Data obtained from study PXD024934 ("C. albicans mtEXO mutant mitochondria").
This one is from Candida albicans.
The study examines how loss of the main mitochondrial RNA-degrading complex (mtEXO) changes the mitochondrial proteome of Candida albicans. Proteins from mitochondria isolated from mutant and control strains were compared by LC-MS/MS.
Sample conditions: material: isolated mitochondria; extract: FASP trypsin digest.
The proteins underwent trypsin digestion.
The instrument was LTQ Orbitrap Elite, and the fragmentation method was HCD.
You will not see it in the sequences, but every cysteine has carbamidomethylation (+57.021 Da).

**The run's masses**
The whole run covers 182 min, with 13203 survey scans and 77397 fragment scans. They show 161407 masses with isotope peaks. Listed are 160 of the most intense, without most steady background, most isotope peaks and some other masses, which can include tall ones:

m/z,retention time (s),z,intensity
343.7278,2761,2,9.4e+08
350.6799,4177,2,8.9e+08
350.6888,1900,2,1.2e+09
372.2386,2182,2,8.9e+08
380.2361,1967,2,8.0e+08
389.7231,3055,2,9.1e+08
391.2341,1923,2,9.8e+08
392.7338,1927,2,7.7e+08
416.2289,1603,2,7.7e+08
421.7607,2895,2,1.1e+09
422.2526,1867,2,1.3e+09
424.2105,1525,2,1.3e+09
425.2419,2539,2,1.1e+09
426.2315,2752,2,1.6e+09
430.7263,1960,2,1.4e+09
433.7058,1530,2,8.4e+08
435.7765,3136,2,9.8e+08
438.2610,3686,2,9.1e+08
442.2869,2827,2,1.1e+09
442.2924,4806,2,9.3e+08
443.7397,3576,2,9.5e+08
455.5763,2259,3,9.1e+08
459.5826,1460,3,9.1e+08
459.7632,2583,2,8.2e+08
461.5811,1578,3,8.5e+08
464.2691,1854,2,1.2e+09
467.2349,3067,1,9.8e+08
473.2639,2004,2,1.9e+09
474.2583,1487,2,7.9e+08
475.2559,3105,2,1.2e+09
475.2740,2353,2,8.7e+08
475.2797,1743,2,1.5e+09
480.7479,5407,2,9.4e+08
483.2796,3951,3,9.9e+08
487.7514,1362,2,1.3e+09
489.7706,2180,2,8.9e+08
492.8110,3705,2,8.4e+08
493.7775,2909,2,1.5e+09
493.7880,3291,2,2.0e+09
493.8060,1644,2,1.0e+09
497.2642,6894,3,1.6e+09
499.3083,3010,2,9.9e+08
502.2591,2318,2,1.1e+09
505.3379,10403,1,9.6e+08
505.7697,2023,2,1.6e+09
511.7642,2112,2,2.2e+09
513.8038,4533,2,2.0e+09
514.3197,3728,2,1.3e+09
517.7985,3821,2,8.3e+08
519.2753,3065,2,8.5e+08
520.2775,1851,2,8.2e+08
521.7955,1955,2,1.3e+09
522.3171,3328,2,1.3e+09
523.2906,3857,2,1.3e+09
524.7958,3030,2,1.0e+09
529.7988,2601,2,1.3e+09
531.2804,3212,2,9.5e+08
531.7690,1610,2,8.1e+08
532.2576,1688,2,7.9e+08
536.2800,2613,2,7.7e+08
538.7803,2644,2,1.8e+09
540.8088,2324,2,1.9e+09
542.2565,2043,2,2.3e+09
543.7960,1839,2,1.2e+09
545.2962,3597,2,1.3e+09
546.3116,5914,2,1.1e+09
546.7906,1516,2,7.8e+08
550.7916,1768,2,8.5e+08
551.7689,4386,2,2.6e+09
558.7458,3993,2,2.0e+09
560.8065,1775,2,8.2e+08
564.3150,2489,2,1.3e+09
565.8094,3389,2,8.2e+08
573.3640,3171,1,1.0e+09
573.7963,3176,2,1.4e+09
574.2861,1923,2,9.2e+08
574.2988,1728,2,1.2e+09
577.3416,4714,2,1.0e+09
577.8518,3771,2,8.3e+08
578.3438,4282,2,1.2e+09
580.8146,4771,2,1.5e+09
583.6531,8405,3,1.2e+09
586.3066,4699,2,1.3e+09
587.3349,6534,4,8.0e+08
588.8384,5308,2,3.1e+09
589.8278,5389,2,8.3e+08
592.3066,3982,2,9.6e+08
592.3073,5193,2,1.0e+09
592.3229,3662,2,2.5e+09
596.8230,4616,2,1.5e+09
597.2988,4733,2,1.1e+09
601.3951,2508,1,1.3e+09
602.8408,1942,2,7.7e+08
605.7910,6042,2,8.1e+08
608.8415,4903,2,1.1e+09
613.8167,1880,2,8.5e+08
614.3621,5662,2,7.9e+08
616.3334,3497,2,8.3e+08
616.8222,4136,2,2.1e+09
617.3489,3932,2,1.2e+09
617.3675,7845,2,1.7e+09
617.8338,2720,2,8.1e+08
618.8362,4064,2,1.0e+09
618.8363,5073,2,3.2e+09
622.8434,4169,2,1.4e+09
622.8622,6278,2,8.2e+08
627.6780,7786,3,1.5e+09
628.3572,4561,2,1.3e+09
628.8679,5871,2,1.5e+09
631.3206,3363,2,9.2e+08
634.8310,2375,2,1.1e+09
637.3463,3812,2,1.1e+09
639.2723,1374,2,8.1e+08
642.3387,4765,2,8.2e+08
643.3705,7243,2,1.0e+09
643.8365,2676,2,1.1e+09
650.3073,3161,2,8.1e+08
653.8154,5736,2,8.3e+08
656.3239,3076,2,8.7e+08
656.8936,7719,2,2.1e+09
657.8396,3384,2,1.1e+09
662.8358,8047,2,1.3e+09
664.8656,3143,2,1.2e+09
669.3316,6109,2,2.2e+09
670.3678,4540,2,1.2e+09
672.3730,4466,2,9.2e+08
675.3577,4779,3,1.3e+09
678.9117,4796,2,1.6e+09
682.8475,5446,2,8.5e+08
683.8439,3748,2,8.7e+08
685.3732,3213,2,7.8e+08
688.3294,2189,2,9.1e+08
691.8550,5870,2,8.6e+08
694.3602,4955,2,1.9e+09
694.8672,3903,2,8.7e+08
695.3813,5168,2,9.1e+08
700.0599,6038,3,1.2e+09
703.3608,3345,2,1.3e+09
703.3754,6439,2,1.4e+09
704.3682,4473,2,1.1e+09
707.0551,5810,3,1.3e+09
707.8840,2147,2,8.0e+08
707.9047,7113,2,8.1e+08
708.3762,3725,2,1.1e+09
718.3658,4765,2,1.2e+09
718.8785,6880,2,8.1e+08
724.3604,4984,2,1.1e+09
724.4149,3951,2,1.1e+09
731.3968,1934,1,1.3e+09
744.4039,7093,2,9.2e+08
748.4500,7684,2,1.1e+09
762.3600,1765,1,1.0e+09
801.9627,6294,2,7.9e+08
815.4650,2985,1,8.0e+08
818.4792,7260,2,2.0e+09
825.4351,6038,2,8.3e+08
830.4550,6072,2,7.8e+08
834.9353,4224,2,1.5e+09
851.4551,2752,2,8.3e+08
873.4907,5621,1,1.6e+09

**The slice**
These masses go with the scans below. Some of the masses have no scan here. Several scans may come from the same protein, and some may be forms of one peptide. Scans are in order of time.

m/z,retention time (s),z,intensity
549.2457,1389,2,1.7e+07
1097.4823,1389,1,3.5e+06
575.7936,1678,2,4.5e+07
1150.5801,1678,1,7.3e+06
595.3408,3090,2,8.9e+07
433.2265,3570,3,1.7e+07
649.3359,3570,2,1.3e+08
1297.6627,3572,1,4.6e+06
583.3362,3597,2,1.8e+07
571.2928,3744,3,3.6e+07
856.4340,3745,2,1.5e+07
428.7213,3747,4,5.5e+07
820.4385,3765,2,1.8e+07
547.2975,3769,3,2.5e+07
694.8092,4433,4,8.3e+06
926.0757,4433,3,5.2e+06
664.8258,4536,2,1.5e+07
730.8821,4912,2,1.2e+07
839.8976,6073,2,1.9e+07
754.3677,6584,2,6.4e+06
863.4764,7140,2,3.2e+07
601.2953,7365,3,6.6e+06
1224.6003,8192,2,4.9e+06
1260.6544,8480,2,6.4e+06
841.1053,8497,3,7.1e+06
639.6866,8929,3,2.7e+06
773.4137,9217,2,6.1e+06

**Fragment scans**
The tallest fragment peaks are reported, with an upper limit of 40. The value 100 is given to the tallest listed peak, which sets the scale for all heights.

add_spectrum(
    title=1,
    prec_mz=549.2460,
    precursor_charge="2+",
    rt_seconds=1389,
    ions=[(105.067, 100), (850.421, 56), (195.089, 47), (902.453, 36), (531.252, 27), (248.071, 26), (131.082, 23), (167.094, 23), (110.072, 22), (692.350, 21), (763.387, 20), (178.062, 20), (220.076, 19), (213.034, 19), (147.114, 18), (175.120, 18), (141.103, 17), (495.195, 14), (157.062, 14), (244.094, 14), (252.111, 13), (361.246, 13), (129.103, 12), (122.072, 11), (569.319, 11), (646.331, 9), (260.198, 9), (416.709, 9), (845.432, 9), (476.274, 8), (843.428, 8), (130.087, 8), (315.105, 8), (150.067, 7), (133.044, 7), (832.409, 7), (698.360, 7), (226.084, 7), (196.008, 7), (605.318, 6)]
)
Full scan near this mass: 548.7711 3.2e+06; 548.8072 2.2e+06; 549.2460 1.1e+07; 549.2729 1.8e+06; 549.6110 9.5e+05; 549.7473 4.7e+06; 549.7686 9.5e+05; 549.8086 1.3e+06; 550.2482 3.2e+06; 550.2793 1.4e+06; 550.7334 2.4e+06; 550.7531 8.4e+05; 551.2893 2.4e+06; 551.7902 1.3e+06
Peptide call: SCSASEDTLK - 0.99
From: Scaffold protein Nfu/NifU N-terminal domain-containing protein (CAALFM_C200600CA, A0A1D8PG46)
Marked peaks: y1-H2O 129.103; y1-NH3 130.087; C(cam) immonium 133.044; y1 147.114; a2 220.076; b2 248.071; y2 260.198; y3 361.246; y8-H2O^2+ 416.709; y4 476.274; y5 605.318; y6 692.350; y7 763.387; y8-H2O 832.409; y8 850.421

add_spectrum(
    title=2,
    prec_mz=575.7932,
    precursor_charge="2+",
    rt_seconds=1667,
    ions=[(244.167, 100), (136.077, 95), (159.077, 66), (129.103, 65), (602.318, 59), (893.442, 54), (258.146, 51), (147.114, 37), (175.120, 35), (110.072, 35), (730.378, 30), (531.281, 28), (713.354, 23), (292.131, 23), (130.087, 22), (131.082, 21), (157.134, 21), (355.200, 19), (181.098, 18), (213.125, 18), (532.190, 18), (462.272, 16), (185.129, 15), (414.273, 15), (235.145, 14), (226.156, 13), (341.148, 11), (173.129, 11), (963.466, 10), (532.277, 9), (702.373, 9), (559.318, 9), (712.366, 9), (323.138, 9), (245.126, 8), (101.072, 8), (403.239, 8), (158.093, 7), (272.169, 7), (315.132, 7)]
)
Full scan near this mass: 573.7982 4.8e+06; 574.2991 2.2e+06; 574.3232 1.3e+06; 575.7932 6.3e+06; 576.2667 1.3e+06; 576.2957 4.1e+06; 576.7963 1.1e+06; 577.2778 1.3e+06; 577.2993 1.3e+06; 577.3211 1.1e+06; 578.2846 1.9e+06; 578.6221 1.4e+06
Peptide call: TGVYQAGTEPK - 0.99
From: Phosphatidyl synthase (SRG1, A0A1D8PNE5)
Marked peaks: Q immonium 101.072; y1-H2O 129.103; y1-NH3 130.087; a2 131.082; Y immonium 136.077; y1 147.114; b2 159.077; y2-H2O 226.156; y2 244.167; b3 258.146; internal-YQ 292.131; y3-H2O 355.200; y5 531.281; y6 602.318; y7-H2O 712.366; y7-NH3 713.354; y7 730.378; y8 893.442

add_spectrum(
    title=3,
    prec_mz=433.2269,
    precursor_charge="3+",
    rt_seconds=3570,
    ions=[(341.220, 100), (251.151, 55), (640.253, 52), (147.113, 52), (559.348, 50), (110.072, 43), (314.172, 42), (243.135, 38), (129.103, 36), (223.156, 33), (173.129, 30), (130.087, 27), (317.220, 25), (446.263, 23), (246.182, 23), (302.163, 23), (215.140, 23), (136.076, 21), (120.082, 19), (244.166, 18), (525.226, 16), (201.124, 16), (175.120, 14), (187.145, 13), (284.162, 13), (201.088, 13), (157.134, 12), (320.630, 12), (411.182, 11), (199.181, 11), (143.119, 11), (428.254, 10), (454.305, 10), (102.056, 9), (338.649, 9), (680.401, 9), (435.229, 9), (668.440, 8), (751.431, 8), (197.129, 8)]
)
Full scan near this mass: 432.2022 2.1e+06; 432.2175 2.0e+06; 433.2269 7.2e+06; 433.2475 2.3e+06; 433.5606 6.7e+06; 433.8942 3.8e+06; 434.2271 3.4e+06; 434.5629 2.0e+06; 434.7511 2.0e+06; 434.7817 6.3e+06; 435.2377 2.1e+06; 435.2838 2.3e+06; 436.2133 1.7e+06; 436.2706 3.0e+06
Peptide call: HLCNDVLEAVK - 0.99
From: Phosphatidyl synthase (SRG1, A0A1D8PNE5)
Marked peaks: E immonium 102.056; H immonium 110.072; y1-H2O 129.103; y1-NH3 130.087; y1 147.113; internal-EA 201.088; internal-LE-CO 215.140; a2 223.156; internal-LE 243.135; y2 246.182; b2 251.151; internal-LEA 314.172; y3 317.220; b5^2+ 320.630; b3 411.182; y4-H2O 428.254; y4 446.263; b4 525.226; y5 559.348; b5 640.253

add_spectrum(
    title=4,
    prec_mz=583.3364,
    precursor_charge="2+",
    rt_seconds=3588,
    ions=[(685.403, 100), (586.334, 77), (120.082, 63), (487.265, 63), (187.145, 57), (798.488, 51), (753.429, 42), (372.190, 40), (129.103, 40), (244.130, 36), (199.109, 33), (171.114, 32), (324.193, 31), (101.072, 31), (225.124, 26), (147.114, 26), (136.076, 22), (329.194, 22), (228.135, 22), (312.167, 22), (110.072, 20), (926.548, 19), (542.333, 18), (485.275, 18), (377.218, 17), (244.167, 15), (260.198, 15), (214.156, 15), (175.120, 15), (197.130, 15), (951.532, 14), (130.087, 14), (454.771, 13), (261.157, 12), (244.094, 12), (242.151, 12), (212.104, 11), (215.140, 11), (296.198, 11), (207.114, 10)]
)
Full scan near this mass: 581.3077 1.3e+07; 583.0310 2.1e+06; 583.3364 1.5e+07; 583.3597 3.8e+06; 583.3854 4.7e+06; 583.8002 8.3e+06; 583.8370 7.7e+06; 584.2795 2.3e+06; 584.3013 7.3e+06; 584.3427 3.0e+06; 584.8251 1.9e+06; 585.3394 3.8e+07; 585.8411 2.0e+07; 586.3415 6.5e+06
Peptide call: TLPTPNPNALK - 0.99
From: Scaffold protein Nfu/NifU N-terminal domain-containing protein (CAALFM_C200600CA, A0A1D8PG46)
Marked peaks: y1-H2O 129.103; y1-NH3 130.087; y1 147.114; a2 187.145; b2-H2O 197.130; b2 215.140; y2 260.198; y7^2+ 377.218; y5 542.333; y7 753.429; y9 951.532

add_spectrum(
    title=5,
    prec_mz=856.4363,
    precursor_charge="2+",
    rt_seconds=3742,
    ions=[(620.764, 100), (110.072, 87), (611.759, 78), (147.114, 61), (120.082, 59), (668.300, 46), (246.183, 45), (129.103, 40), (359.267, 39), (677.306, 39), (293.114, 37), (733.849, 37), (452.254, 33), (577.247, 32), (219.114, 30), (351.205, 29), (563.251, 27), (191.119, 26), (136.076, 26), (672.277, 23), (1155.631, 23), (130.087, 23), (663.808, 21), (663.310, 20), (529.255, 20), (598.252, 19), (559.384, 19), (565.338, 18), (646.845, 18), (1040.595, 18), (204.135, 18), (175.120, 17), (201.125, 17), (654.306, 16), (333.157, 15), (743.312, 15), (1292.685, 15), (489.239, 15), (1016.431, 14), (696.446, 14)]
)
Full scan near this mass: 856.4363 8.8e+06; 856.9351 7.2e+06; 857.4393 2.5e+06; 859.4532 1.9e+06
Peptide call: FANSHDASWHSILVK - 0.99
From: Phosphatidyl synthase (SRG1, A0A1D8PNE5)
Marked peaks: H immonium 110.072; F immonium 120.082; y1-H2O 129.103; y1-NH3 130.087; y1 147.114; a2 191.119; internal-SI 201.125; b2 219.114; y2 246.183; b3 333.157; y3 359.267; y5 559.384; b10^2+ 577.247; b11-H2O^2+ 611.759; b11^2+ 620.764; y11^2+ 646.845; b12-H2O^2+ 668.300; b6 672.277; b12^2+ 677.306; y6 696.446; b13^2+ 733.849; b7 743.312; b9 1016.431; y9 1040.595; y10 1155.631; y11 1292.685

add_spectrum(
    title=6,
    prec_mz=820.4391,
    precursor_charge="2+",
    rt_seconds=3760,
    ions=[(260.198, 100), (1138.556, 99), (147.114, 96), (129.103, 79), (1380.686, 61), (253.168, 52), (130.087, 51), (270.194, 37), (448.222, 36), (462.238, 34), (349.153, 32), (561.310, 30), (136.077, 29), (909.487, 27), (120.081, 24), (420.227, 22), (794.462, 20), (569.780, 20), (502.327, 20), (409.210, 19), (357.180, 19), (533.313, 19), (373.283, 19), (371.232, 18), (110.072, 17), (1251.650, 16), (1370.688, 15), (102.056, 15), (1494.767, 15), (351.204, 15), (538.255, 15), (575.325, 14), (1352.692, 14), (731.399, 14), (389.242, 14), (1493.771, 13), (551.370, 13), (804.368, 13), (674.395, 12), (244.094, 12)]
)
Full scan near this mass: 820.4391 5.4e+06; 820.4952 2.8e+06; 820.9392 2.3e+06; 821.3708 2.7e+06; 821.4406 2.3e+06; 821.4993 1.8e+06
Peptide call: IRPAIQDDGGDIELK - 0.99
From: Scaffold protein Nfu/NifU N-terminal domain-containing protein (CAALFM_C200600CA, A0A1D8PG46)
Marked peaks: E immonium 102.056; y1-H2O 129.103; y1-NH3 130.087; y1 147.114; internal-QD 244.094; b2-NH3 253.168; y2 260.198; b2 270.194; internal-IQD 357.180; y3-H2O 371.232; y3 389.242; y4 502.327; b5 551.370; b11^2+ 569.780; y7 731.399; b7 794.462; b8 909.487; b11 1138.556; b12 1251.650; a13 1352.692; y13 1370.688; b13 1380.686; b14 1493.771; b14 iso1 1494.767

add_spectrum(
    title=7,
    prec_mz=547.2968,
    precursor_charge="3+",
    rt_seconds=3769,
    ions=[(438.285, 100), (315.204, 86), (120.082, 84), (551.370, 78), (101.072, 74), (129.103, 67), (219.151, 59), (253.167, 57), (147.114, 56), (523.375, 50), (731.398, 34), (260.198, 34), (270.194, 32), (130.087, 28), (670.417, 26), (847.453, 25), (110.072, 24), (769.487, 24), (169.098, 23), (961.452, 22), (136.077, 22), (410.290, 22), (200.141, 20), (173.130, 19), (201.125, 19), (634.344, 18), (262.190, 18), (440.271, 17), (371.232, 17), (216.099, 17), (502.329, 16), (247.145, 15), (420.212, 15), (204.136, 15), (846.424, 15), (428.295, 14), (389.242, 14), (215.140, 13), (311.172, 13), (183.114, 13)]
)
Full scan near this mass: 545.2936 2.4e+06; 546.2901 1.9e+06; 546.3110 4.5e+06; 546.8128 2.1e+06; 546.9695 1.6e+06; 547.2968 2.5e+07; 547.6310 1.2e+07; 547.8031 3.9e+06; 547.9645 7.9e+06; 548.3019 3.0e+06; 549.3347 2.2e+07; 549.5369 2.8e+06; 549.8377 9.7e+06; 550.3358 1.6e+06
Same neutral mass as scan 6, in a different charge state and at about the same time. The peaks in common include that scan's b2, b5, y1, y2, y3, y4 and y7.
Peptide call: IRPAIQDDGGDIELK - 0.99
From: Scaffold protein Nfu/NifU N-terminal domain-containing protein (CAALFM_C200600CA, A0A1D8PG46)
Marked peaks: Q immonium 101.072; y1-H2O 129.103; y1-NH3 130.087; y1 147.114; b2-NH3 253.167; y2 260.198; b2 270.194; y3-H2O 371.232; y3 389.242; a4 410.290; b4 438.285; y4 502.329; a5 523.375; b5 551.370; y7 731.398; y8 846.424; y9 961.452

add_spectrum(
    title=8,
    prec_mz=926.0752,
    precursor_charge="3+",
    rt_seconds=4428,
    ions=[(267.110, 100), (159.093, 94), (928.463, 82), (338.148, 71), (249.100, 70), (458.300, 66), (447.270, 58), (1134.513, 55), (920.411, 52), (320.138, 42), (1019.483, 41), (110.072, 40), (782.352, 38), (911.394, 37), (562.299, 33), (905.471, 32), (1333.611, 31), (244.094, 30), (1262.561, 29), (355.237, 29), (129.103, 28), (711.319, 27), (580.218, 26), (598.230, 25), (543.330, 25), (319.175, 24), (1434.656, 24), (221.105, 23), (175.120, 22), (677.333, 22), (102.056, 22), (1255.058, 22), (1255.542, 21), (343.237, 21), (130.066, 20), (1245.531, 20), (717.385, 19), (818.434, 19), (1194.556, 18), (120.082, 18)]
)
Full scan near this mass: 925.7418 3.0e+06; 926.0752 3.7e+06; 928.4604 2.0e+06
Peptide call: EHAMELAEWNETAQDVNEDDKGSR picked at isotope +2 - 0.85; or EHAMELAEWN[Deamidated]ETAQDVNEDDKGSR picked at isotope +1 - 0.15
The 1 Da shift has two readings: isotope or deamidation.
From: Phosphatidyl synthase (SRG1, A0A1D8PNE5)
Marked peaks for the first candidate: a1 102.056; H immonium 110.072; W immonium 159.093; y1 175.120; internal-NE 244.094; b2-H2O 249.100; b2 267.110; y3 319.175; b3-H2O 320.138; b3 338.148; y4 447.270; y5 562.299; b5-H2O 580.218; b5 598.230; y6 677.333; b6 711.319; b7 782.352; b8 911.394; y8 920.411; y9 1019.483; y10 1134.513; y11-NH3 1245.531; y11 1262.561; y12 1333.611; y13 1434.656

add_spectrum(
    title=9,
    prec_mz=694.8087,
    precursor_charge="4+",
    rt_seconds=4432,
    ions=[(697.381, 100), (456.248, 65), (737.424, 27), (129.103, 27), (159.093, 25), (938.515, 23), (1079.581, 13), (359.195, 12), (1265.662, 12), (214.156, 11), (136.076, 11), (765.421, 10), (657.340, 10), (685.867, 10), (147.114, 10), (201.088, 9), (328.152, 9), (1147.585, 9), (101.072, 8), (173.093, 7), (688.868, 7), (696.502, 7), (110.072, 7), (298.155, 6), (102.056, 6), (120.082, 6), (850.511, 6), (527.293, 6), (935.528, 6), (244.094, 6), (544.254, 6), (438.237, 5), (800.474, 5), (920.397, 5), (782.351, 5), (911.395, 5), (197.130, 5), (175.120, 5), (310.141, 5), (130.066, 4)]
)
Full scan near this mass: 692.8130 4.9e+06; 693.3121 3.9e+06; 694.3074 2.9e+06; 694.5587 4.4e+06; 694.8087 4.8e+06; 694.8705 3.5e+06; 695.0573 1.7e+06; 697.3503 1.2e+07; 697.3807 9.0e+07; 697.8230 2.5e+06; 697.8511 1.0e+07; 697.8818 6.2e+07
Peptide call: EHAMELAEWNETAQDVNEDDKGSR picked at isotope +2 - 0.40; or anything else - 0.60
From: Phosphatidyl synthase (SRG1, A0A1D8PNE5), if the peptide is right
Marked peaks: Q immonium 101.072; a1 102.056; H immonium 110.072; W immonium 159.093; y1 175.120; b7 782.351; b8 911.395; y8 920.397

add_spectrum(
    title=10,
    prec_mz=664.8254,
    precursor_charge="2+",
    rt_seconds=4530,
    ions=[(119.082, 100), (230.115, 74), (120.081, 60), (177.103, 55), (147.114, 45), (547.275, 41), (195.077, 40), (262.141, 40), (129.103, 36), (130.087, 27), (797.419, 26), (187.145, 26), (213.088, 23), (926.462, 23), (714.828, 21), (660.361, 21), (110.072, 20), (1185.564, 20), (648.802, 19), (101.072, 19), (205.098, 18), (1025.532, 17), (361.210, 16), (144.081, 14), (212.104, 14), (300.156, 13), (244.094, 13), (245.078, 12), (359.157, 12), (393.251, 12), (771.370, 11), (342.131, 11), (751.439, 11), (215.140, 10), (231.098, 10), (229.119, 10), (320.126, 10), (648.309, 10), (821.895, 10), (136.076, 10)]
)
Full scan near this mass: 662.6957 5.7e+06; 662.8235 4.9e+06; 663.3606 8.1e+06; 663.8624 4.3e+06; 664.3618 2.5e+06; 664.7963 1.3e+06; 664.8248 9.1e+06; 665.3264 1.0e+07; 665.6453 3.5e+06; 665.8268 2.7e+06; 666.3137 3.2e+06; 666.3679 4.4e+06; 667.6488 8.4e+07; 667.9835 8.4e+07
Peptide call: GFDEETGTVFVK - 0.90
From: Scaffold protein Nfu/NifU N-terminal domain-containing protein (CAALFM_C200600CA, A0A1D8PG46)
Marked peaks: F immonium 120.081; y1-H2O 129.103; y1-NH3 130.087; y1 147.114; a2 177.103; b2 205.098; b3 320.126; y3 393.251; y7 751.439

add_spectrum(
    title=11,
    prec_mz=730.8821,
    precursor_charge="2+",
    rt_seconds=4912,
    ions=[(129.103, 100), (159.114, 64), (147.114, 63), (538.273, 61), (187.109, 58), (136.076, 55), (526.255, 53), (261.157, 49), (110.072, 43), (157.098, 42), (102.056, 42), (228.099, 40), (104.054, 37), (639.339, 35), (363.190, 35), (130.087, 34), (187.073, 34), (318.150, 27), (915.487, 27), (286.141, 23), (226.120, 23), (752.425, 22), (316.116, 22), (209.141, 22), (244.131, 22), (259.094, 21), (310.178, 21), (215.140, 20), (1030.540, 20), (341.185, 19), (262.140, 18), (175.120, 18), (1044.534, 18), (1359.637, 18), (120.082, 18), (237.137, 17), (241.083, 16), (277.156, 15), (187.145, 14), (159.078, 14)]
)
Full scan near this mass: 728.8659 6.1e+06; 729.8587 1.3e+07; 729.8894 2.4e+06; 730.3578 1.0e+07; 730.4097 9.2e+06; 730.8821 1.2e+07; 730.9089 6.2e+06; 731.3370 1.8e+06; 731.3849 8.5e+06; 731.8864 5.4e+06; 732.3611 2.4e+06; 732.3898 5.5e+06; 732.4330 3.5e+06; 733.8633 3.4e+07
Peptide call: SVMLGHDFLTVNK - 0.90
From: Scaffold protein Nfu/NifU N-terminal domain-containing protein (CAALFM_C200600CA, A0A1D8PG46)
Marked peaks: M immonium 104.054; H immonium 110.072; F immonium 120.082; y1-H2O 129.103; y1-NH3 130.087; y1 147.114; a2 159.114; b2 187.109; y2-NH3 244.131; y2 261.157; b3 318.150; y9 1030.540
Likely also present: VGEEEYLLYTDK (2+, m/z 729.86): b2 157.098; y2 262.140; b3 286.141; y3 363.190; y4 526.255; y5 639.339; y6 752.425; y7 915.487; y8 1044.534; y11 1359.637

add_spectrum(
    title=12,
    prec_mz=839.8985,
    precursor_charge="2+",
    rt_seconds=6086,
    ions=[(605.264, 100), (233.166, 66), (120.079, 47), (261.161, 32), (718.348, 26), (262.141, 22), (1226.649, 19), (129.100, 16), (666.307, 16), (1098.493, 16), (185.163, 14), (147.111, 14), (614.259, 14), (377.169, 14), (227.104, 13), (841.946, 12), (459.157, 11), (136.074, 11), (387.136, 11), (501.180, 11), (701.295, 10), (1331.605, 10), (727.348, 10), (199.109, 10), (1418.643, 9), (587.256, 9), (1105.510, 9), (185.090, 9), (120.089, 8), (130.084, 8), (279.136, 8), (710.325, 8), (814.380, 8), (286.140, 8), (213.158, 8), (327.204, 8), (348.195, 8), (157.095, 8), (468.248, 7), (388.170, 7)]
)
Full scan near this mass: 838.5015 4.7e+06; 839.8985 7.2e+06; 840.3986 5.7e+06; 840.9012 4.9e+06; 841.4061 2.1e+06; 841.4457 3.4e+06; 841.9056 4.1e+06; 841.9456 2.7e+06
Peptide call: FISPECNILPMDDK - 0.99
From: Scaffold protein Nfu/NifU N-terminal domain-containing protein (CAALFM_C200600CA, A0A1D8PG46)
Marked peaks: internal-PE-CO 199.109; internal-PE 227.104; a2 233.166; b2 261.161; y2 262.141; b3 348.195; y3 377.169; internal-PEC 387.136; internal-CNI 388.170; internal-PMDD 459.157; internal-PECN 501.180; y5-H2O 587.256; y5 605.264; y11^2+ 666.307; y6 718.348; internal-PECNIL 727.348; y9 1105.510; y11 1331.605; y12 1418.643

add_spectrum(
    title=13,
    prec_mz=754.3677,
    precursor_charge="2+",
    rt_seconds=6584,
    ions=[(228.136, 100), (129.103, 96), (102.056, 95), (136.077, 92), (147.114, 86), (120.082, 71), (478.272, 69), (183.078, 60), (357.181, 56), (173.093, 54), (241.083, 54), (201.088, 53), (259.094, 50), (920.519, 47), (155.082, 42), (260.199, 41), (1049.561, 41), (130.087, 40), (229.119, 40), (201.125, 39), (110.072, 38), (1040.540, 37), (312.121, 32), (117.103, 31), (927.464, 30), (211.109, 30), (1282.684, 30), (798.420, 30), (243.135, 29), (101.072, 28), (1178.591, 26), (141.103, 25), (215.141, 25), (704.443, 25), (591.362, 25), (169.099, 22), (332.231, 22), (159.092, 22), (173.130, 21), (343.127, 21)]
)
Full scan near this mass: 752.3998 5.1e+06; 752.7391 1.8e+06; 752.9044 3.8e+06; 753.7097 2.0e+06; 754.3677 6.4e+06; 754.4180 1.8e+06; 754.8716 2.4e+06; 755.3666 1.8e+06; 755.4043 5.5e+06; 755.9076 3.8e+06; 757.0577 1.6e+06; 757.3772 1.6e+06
Peptide call: EAEEESELISMIK - 0.99
From: Scaffold protein Nfu/NifU N-terminal domain-containing protein (CAALFM_C200600CA, A0A1D8PG46)
Marked peaks: a1 102.056; y1-H2O 129.103; y1-NH3 130.087; y1 147.114; a2 173.093; b2-H2O 183.078; b2 201.088; y2 260.199; b3-H2O 312.121; y4 478.272; y5 591.362; y6 704.443; y8 920.519; y9 1049.561

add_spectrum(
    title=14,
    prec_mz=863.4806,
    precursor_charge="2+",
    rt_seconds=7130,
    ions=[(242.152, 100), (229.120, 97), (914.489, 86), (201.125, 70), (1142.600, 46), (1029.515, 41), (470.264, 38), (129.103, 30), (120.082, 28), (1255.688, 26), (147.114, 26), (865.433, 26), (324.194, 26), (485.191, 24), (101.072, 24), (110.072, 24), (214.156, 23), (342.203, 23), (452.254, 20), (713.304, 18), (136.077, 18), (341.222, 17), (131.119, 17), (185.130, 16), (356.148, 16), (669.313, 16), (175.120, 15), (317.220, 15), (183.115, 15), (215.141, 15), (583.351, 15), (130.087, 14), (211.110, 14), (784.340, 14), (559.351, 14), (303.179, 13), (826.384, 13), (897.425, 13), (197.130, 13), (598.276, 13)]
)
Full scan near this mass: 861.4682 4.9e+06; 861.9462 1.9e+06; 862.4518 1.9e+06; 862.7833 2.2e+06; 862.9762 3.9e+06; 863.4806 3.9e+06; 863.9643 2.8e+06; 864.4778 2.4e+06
Peptide call: EVIQILDPEEEIAVK picked at isotope +1 - 0.99
From: Scaffold protein Nfu/NifU N-terminal domain-containing protein (CAALFM_C200600CA, A0A1D8PG46)
Marked peaks: Q immonium 101.072; y1-H2O 129.103; y1-NH3 130.087; y1 147.114; internal-IA 185.130; a2 201.125; b2-H2O 211.110; internal-IQ-CO 214.156; b2 229.120; internal-IQ 242.152; y3 317.220; b3-H2O 324.194; internal-VIQ 341.222; b3 342.203; internal-PEE 356.148; b4-H2O 452.254; b4 470.264; internal-PEEE 485.191; y5 559.351; b5 583.351; internal-PEEEI 598.276; internal-PEEEIA 669.313; y8 914.489; y9 1029.515; y10 1142.600; y11 1255.688

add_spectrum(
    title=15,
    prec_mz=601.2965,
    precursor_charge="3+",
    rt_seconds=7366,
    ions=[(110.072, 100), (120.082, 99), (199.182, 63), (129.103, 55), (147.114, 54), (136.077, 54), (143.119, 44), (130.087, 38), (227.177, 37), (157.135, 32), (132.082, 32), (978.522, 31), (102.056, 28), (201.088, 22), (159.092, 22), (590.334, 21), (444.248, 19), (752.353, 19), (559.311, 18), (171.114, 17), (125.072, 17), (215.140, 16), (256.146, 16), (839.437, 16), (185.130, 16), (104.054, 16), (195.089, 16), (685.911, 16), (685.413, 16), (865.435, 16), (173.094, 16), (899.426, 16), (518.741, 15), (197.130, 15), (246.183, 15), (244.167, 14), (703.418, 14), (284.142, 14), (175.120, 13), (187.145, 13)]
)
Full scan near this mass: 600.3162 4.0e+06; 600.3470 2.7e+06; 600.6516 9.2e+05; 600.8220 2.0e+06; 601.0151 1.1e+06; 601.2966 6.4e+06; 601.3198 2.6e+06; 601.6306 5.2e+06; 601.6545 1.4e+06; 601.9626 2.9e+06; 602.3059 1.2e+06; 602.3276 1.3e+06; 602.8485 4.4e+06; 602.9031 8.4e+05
Peptide call: HGIESMLMHYVEEVK - 0.90
From: Scaffold protein Nfu/NifU N-terminal domain-containing protein (CAALFM_C200600CA, A0A1D8PG46)
Marked peaks: E immonium 102.056; M immonium 104.054; H immonium 110.072; y1-H2O 129.103; y1-NH3 130.087; Y immonium 136.077; y1 147.114; b2 195.089; y2 246.183; b9^2+ 518.741; b8 899.426

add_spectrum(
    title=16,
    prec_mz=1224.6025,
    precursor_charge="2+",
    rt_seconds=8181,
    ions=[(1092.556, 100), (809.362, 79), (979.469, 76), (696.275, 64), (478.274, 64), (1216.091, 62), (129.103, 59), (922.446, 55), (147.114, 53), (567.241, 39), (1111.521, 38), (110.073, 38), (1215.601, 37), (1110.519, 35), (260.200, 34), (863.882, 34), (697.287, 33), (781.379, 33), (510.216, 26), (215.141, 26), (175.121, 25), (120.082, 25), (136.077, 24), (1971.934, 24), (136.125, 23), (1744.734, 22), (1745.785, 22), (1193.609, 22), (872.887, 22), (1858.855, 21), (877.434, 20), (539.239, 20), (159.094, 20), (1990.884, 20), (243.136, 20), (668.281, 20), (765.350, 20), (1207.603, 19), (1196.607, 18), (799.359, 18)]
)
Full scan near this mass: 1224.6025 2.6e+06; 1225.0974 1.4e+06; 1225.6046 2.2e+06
Relative to scan 13, the neutral mass is about 940.47 Da heavier. Recurring here: scan 13's y1, y2 and y4.
Peptide call: ELVDEAQREAEEESELISMIK - 0.90
From: Scaffold protein Nfu/NifU N-terminal domain-containing protein (CAALFM_C200600CA, A0A1D8PG46)
Marked peaks: y1-H2O 129.103; y1 147.114; a2 215.141; b2 243.136; y2 260.200; y4 478.274; b14-H2O^2+ 799.359; b15-H2O^2+ 863.882; b15^2+ 872.887; precursor-H2O^2+ 1215.601; precursor-NH3^2+ 1216.091

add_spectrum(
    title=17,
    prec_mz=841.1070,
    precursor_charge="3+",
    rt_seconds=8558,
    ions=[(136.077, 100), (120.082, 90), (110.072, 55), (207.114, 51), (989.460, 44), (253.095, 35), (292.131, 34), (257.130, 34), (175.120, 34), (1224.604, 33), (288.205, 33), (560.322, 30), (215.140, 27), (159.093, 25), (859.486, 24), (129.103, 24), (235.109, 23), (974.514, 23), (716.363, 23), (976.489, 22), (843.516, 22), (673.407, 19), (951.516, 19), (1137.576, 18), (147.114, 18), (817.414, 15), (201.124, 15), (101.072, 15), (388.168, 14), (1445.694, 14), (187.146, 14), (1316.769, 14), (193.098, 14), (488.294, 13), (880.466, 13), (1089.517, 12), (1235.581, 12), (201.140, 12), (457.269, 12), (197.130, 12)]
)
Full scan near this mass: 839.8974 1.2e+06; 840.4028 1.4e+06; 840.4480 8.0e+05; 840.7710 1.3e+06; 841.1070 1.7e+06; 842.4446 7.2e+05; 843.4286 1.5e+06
Peptide call: ITLELPPASTVYFVGDTPESDIR picked at isotope +1 - 0.90
From: Phosphatidyl synthase (SRG1, A0A1D8PNE5)
Marked peaks: F immonium 120.082; Y immonium 136.077; y1 175.120; a2 187.146; b2-H2O 197.130; b2 215.140; y2 288.205; b4 457.269; y6 716.363; y7 817.414; y9 989.460

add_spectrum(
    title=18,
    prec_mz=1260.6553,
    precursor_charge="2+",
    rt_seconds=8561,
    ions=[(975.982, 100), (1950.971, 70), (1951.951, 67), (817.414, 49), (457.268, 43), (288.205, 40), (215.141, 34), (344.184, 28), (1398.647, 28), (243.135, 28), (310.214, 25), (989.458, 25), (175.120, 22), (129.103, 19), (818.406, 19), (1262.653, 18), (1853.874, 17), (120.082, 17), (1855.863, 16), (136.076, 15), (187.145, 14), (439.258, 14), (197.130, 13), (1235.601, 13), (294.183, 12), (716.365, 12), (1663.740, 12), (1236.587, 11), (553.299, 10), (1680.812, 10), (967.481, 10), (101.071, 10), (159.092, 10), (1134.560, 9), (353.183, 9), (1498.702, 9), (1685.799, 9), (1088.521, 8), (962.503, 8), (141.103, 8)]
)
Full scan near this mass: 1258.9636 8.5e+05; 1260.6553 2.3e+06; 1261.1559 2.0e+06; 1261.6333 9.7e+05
Peptide call: ITLELPPASTVYFVGDTPESDIR - 0.99
From: Phosphatidyl synthase (SRG1, A0A1D8PNE5)
Marked peaks: F immonium 120.082; Y immonium 136.076; y1 175.120; a2 187.145; b2-H2O 197.130; b2 215.141; internal-LE 243.135; y2 288.205; b3-H2O 310.214; internal-TLE 344.184; internal-PPAS 353.183; b4-H2O 439.258; b4 457.268; internal-PPASTV 553.299; y6 716.365; y7 817.414; y18-NH3^2+ 967.481; y18^2+ 975.982; y9 989.458; y10 1088.521; y11 1235.601; y12 1398.647; y15 1685.799; y17 1853.874; y18 1950.971

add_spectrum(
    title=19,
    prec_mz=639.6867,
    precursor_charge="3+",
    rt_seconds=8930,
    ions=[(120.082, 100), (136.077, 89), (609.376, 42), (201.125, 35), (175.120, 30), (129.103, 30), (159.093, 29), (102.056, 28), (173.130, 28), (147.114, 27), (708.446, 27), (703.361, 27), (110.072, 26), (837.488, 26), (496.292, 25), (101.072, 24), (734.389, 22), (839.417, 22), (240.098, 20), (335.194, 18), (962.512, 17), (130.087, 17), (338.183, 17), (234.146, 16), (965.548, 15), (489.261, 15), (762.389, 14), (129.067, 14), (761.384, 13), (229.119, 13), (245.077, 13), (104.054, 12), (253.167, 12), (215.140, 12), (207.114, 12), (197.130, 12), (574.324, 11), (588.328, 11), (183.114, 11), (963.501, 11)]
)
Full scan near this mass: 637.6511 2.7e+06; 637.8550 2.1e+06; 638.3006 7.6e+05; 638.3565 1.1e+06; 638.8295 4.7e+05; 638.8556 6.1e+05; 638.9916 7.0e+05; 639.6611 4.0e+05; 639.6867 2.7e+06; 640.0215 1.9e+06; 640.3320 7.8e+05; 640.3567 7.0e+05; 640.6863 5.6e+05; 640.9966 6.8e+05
Peptide call: LRPEIVEQLDEFLTSK - 0.99
From: Scaffold protein Nfu/NifU N-terminal domain-containing protein (CAALFM_C200600CA, A0A1D8PG46)
Marked peaks: Q immonium 101.072; E immonium 102.056; F immonium 120.082; y1-H2O 129.103; y1-NH3 130.087; y1 147.114; b3-H2O^2+ 175.120; internal-LT-H2O 197.130; internal-VE-CO 201.125; internal-LT 215.140; internal-VE 229.119; y2 234.146; internal-DE 245.077; b2-NH3 253.167; y3 335.194; b4 496.292; b10-H2O^2+ 588.328; b5 609.376; b6 708.446; b7 837.488; y7 839.417; b8 965.548

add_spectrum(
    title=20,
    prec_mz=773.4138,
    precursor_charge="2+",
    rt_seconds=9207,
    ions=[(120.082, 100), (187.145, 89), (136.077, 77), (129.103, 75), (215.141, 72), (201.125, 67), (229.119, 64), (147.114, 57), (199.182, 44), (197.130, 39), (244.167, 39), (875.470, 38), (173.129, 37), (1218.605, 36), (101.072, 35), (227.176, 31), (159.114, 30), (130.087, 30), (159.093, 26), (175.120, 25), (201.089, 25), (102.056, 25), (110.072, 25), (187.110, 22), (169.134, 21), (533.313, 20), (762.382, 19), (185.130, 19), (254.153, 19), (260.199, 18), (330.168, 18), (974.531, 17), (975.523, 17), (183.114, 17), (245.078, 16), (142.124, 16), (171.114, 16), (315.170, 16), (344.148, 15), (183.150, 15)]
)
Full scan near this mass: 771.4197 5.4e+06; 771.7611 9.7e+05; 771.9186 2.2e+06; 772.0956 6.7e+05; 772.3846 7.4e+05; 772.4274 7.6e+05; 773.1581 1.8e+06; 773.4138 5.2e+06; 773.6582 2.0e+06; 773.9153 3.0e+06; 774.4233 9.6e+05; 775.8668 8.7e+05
Peptide call: ITIDEVLNDSWLK - 0.99
From: non-specific serine/threonine protein kinase (NPR1, A0A1D8PDY7)
Marked peaks: E immonium 102.056; y1-H2O 129.103; y1-NH3 130.087; y1 147.114; W immonium 159.093; a2 187.145; b2-H2O 197.130; b2 215.141; y2 260.199; internal-TID 330.168; internal-DEV 344.148; y4 533.313; y6 762.382; y7 875.470; y8 974.531; y10 1218.605

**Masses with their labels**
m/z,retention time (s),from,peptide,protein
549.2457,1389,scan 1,SCSASEDTLK,Scaffold protein Nfu/NifU N-terminal domain-containing protein (A0A1D8PG46)
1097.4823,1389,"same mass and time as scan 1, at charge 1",SCSASEDTLK,Scaffold protein Nfu/NifU N-terminal domain-containing protein (A0A1D8PG46)
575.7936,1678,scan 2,TGVYQAGTEPK,SRG1
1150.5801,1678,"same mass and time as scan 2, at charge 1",TGVYQAGTEPK,SRG1
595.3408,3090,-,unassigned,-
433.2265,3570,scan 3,HLCNDVLEAVK,SRG1
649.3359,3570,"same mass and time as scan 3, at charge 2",HLCNDVLEAVK,SRG1
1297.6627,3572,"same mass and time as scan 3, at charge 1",HLCNDVLEAVK,SRG1
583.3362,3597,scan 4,TLPTPNPNALK,Scaffold protein Nfu/NifU N-terminal domain-containing protein (A0A1D8PG46)
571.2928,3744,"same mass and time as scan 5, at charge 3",FANSHDASWHSILVK,SRG1
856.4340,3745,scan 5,FANSHDASWHSILVK,SRG1
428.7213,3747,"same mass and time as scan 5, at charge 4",FANSHDASWHSILVK,SRG1
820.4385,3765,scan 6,IRPAIQDDGGDIELK,Scaffold protein Nfu/NifU N-terminal domain-containing protein (A0A1D8PG46)
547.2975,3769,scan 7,IRPAIQDDGGDIELK,Scaffold protein Nfu/NifU N-terminal domain-containing protein (A0A1D8PG46)
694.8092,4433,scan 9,EHAMELAEWNETAQDVNEDDKGSR picked at isotope +2 (only a guess),"SRG1, if the peptide is right"
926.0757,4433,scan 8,EHAMELAEWNETAQDVNEDDKGSR picked at isotope +2,SRG1
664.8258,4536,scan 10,GFDEETGTVFVK,Scaffold protein Nfu/NifU N-terminal domain-containing protein (A0A1D8PG46)
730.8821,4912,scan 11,SVMLGHDFLTVNK,Scaffold protein Nfu/NifU N-terminal domain-containing protein (A0A1D8PG46)
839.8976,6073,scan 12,FISPECNILPMDDK,Scaffold protein Nfu/NifU N-terminal domain-containing protein (A0A1D8PG46)
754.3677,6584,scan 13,EAEEESELISMIK,Scaffold protein Nfu/NifU N-terminal domain-containing protein (A0A1D8PG46)
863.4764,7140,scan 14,EVIQILDPEEEIAVK picked at isotope +1,Scaffold protein Nfu/NifU N-terminal domain-containing protein (A0A1D8PG46)
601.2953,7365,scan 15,HGIESMLMHYVEEVK,Scaffold protein Nfu/NifU N-terminal domain-containing protein (A0A1D8PG46)
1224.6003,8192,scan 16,ELVDEAQREAEEESELISMIK,Scaffold protein Nfu/NifU N-terminal domain-containing protein (A0A1D8PG46)
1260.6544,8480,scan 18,ITLELPPASTVYFVGDTPESDIR,SRG1
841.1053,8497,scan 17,ITLELPPASTVYFVGDTPESDIR picked at isotope +1,SRG1
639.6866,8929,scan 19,LRPEIVEQLDEFLTSK,Scaffold protein Nfu/NifU N-terminal domain-containing protein (A0A1D8PG46)
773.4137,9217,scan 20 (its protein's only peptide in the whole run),ITIDEVLNDSWLK,NPR1 (rests on one peptide)

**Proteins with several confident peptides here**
- Scans 1, 4, 6, 7, 10, 11, 12, 13, 14, 15, 16 and 19: 11 peptides of Scaffold protein Nfu/NifU N-terminal domain-containing protein (CAALFM_C200600CA, A0A1D8PG46). These scans cover residues 20-44, 71-83, 92-107, 115-135, 142-168 and 175-214 of its 237 residues.
- Scans 2, 3, 5, 8, 17 and 18: 5 peptides of Phosphatidyl synthase (SRG1, A0A1D8PNE5). These scans cover residues 445-493, 498-508 and 514-537 of its 597 residues. Scan 9 may belong here too.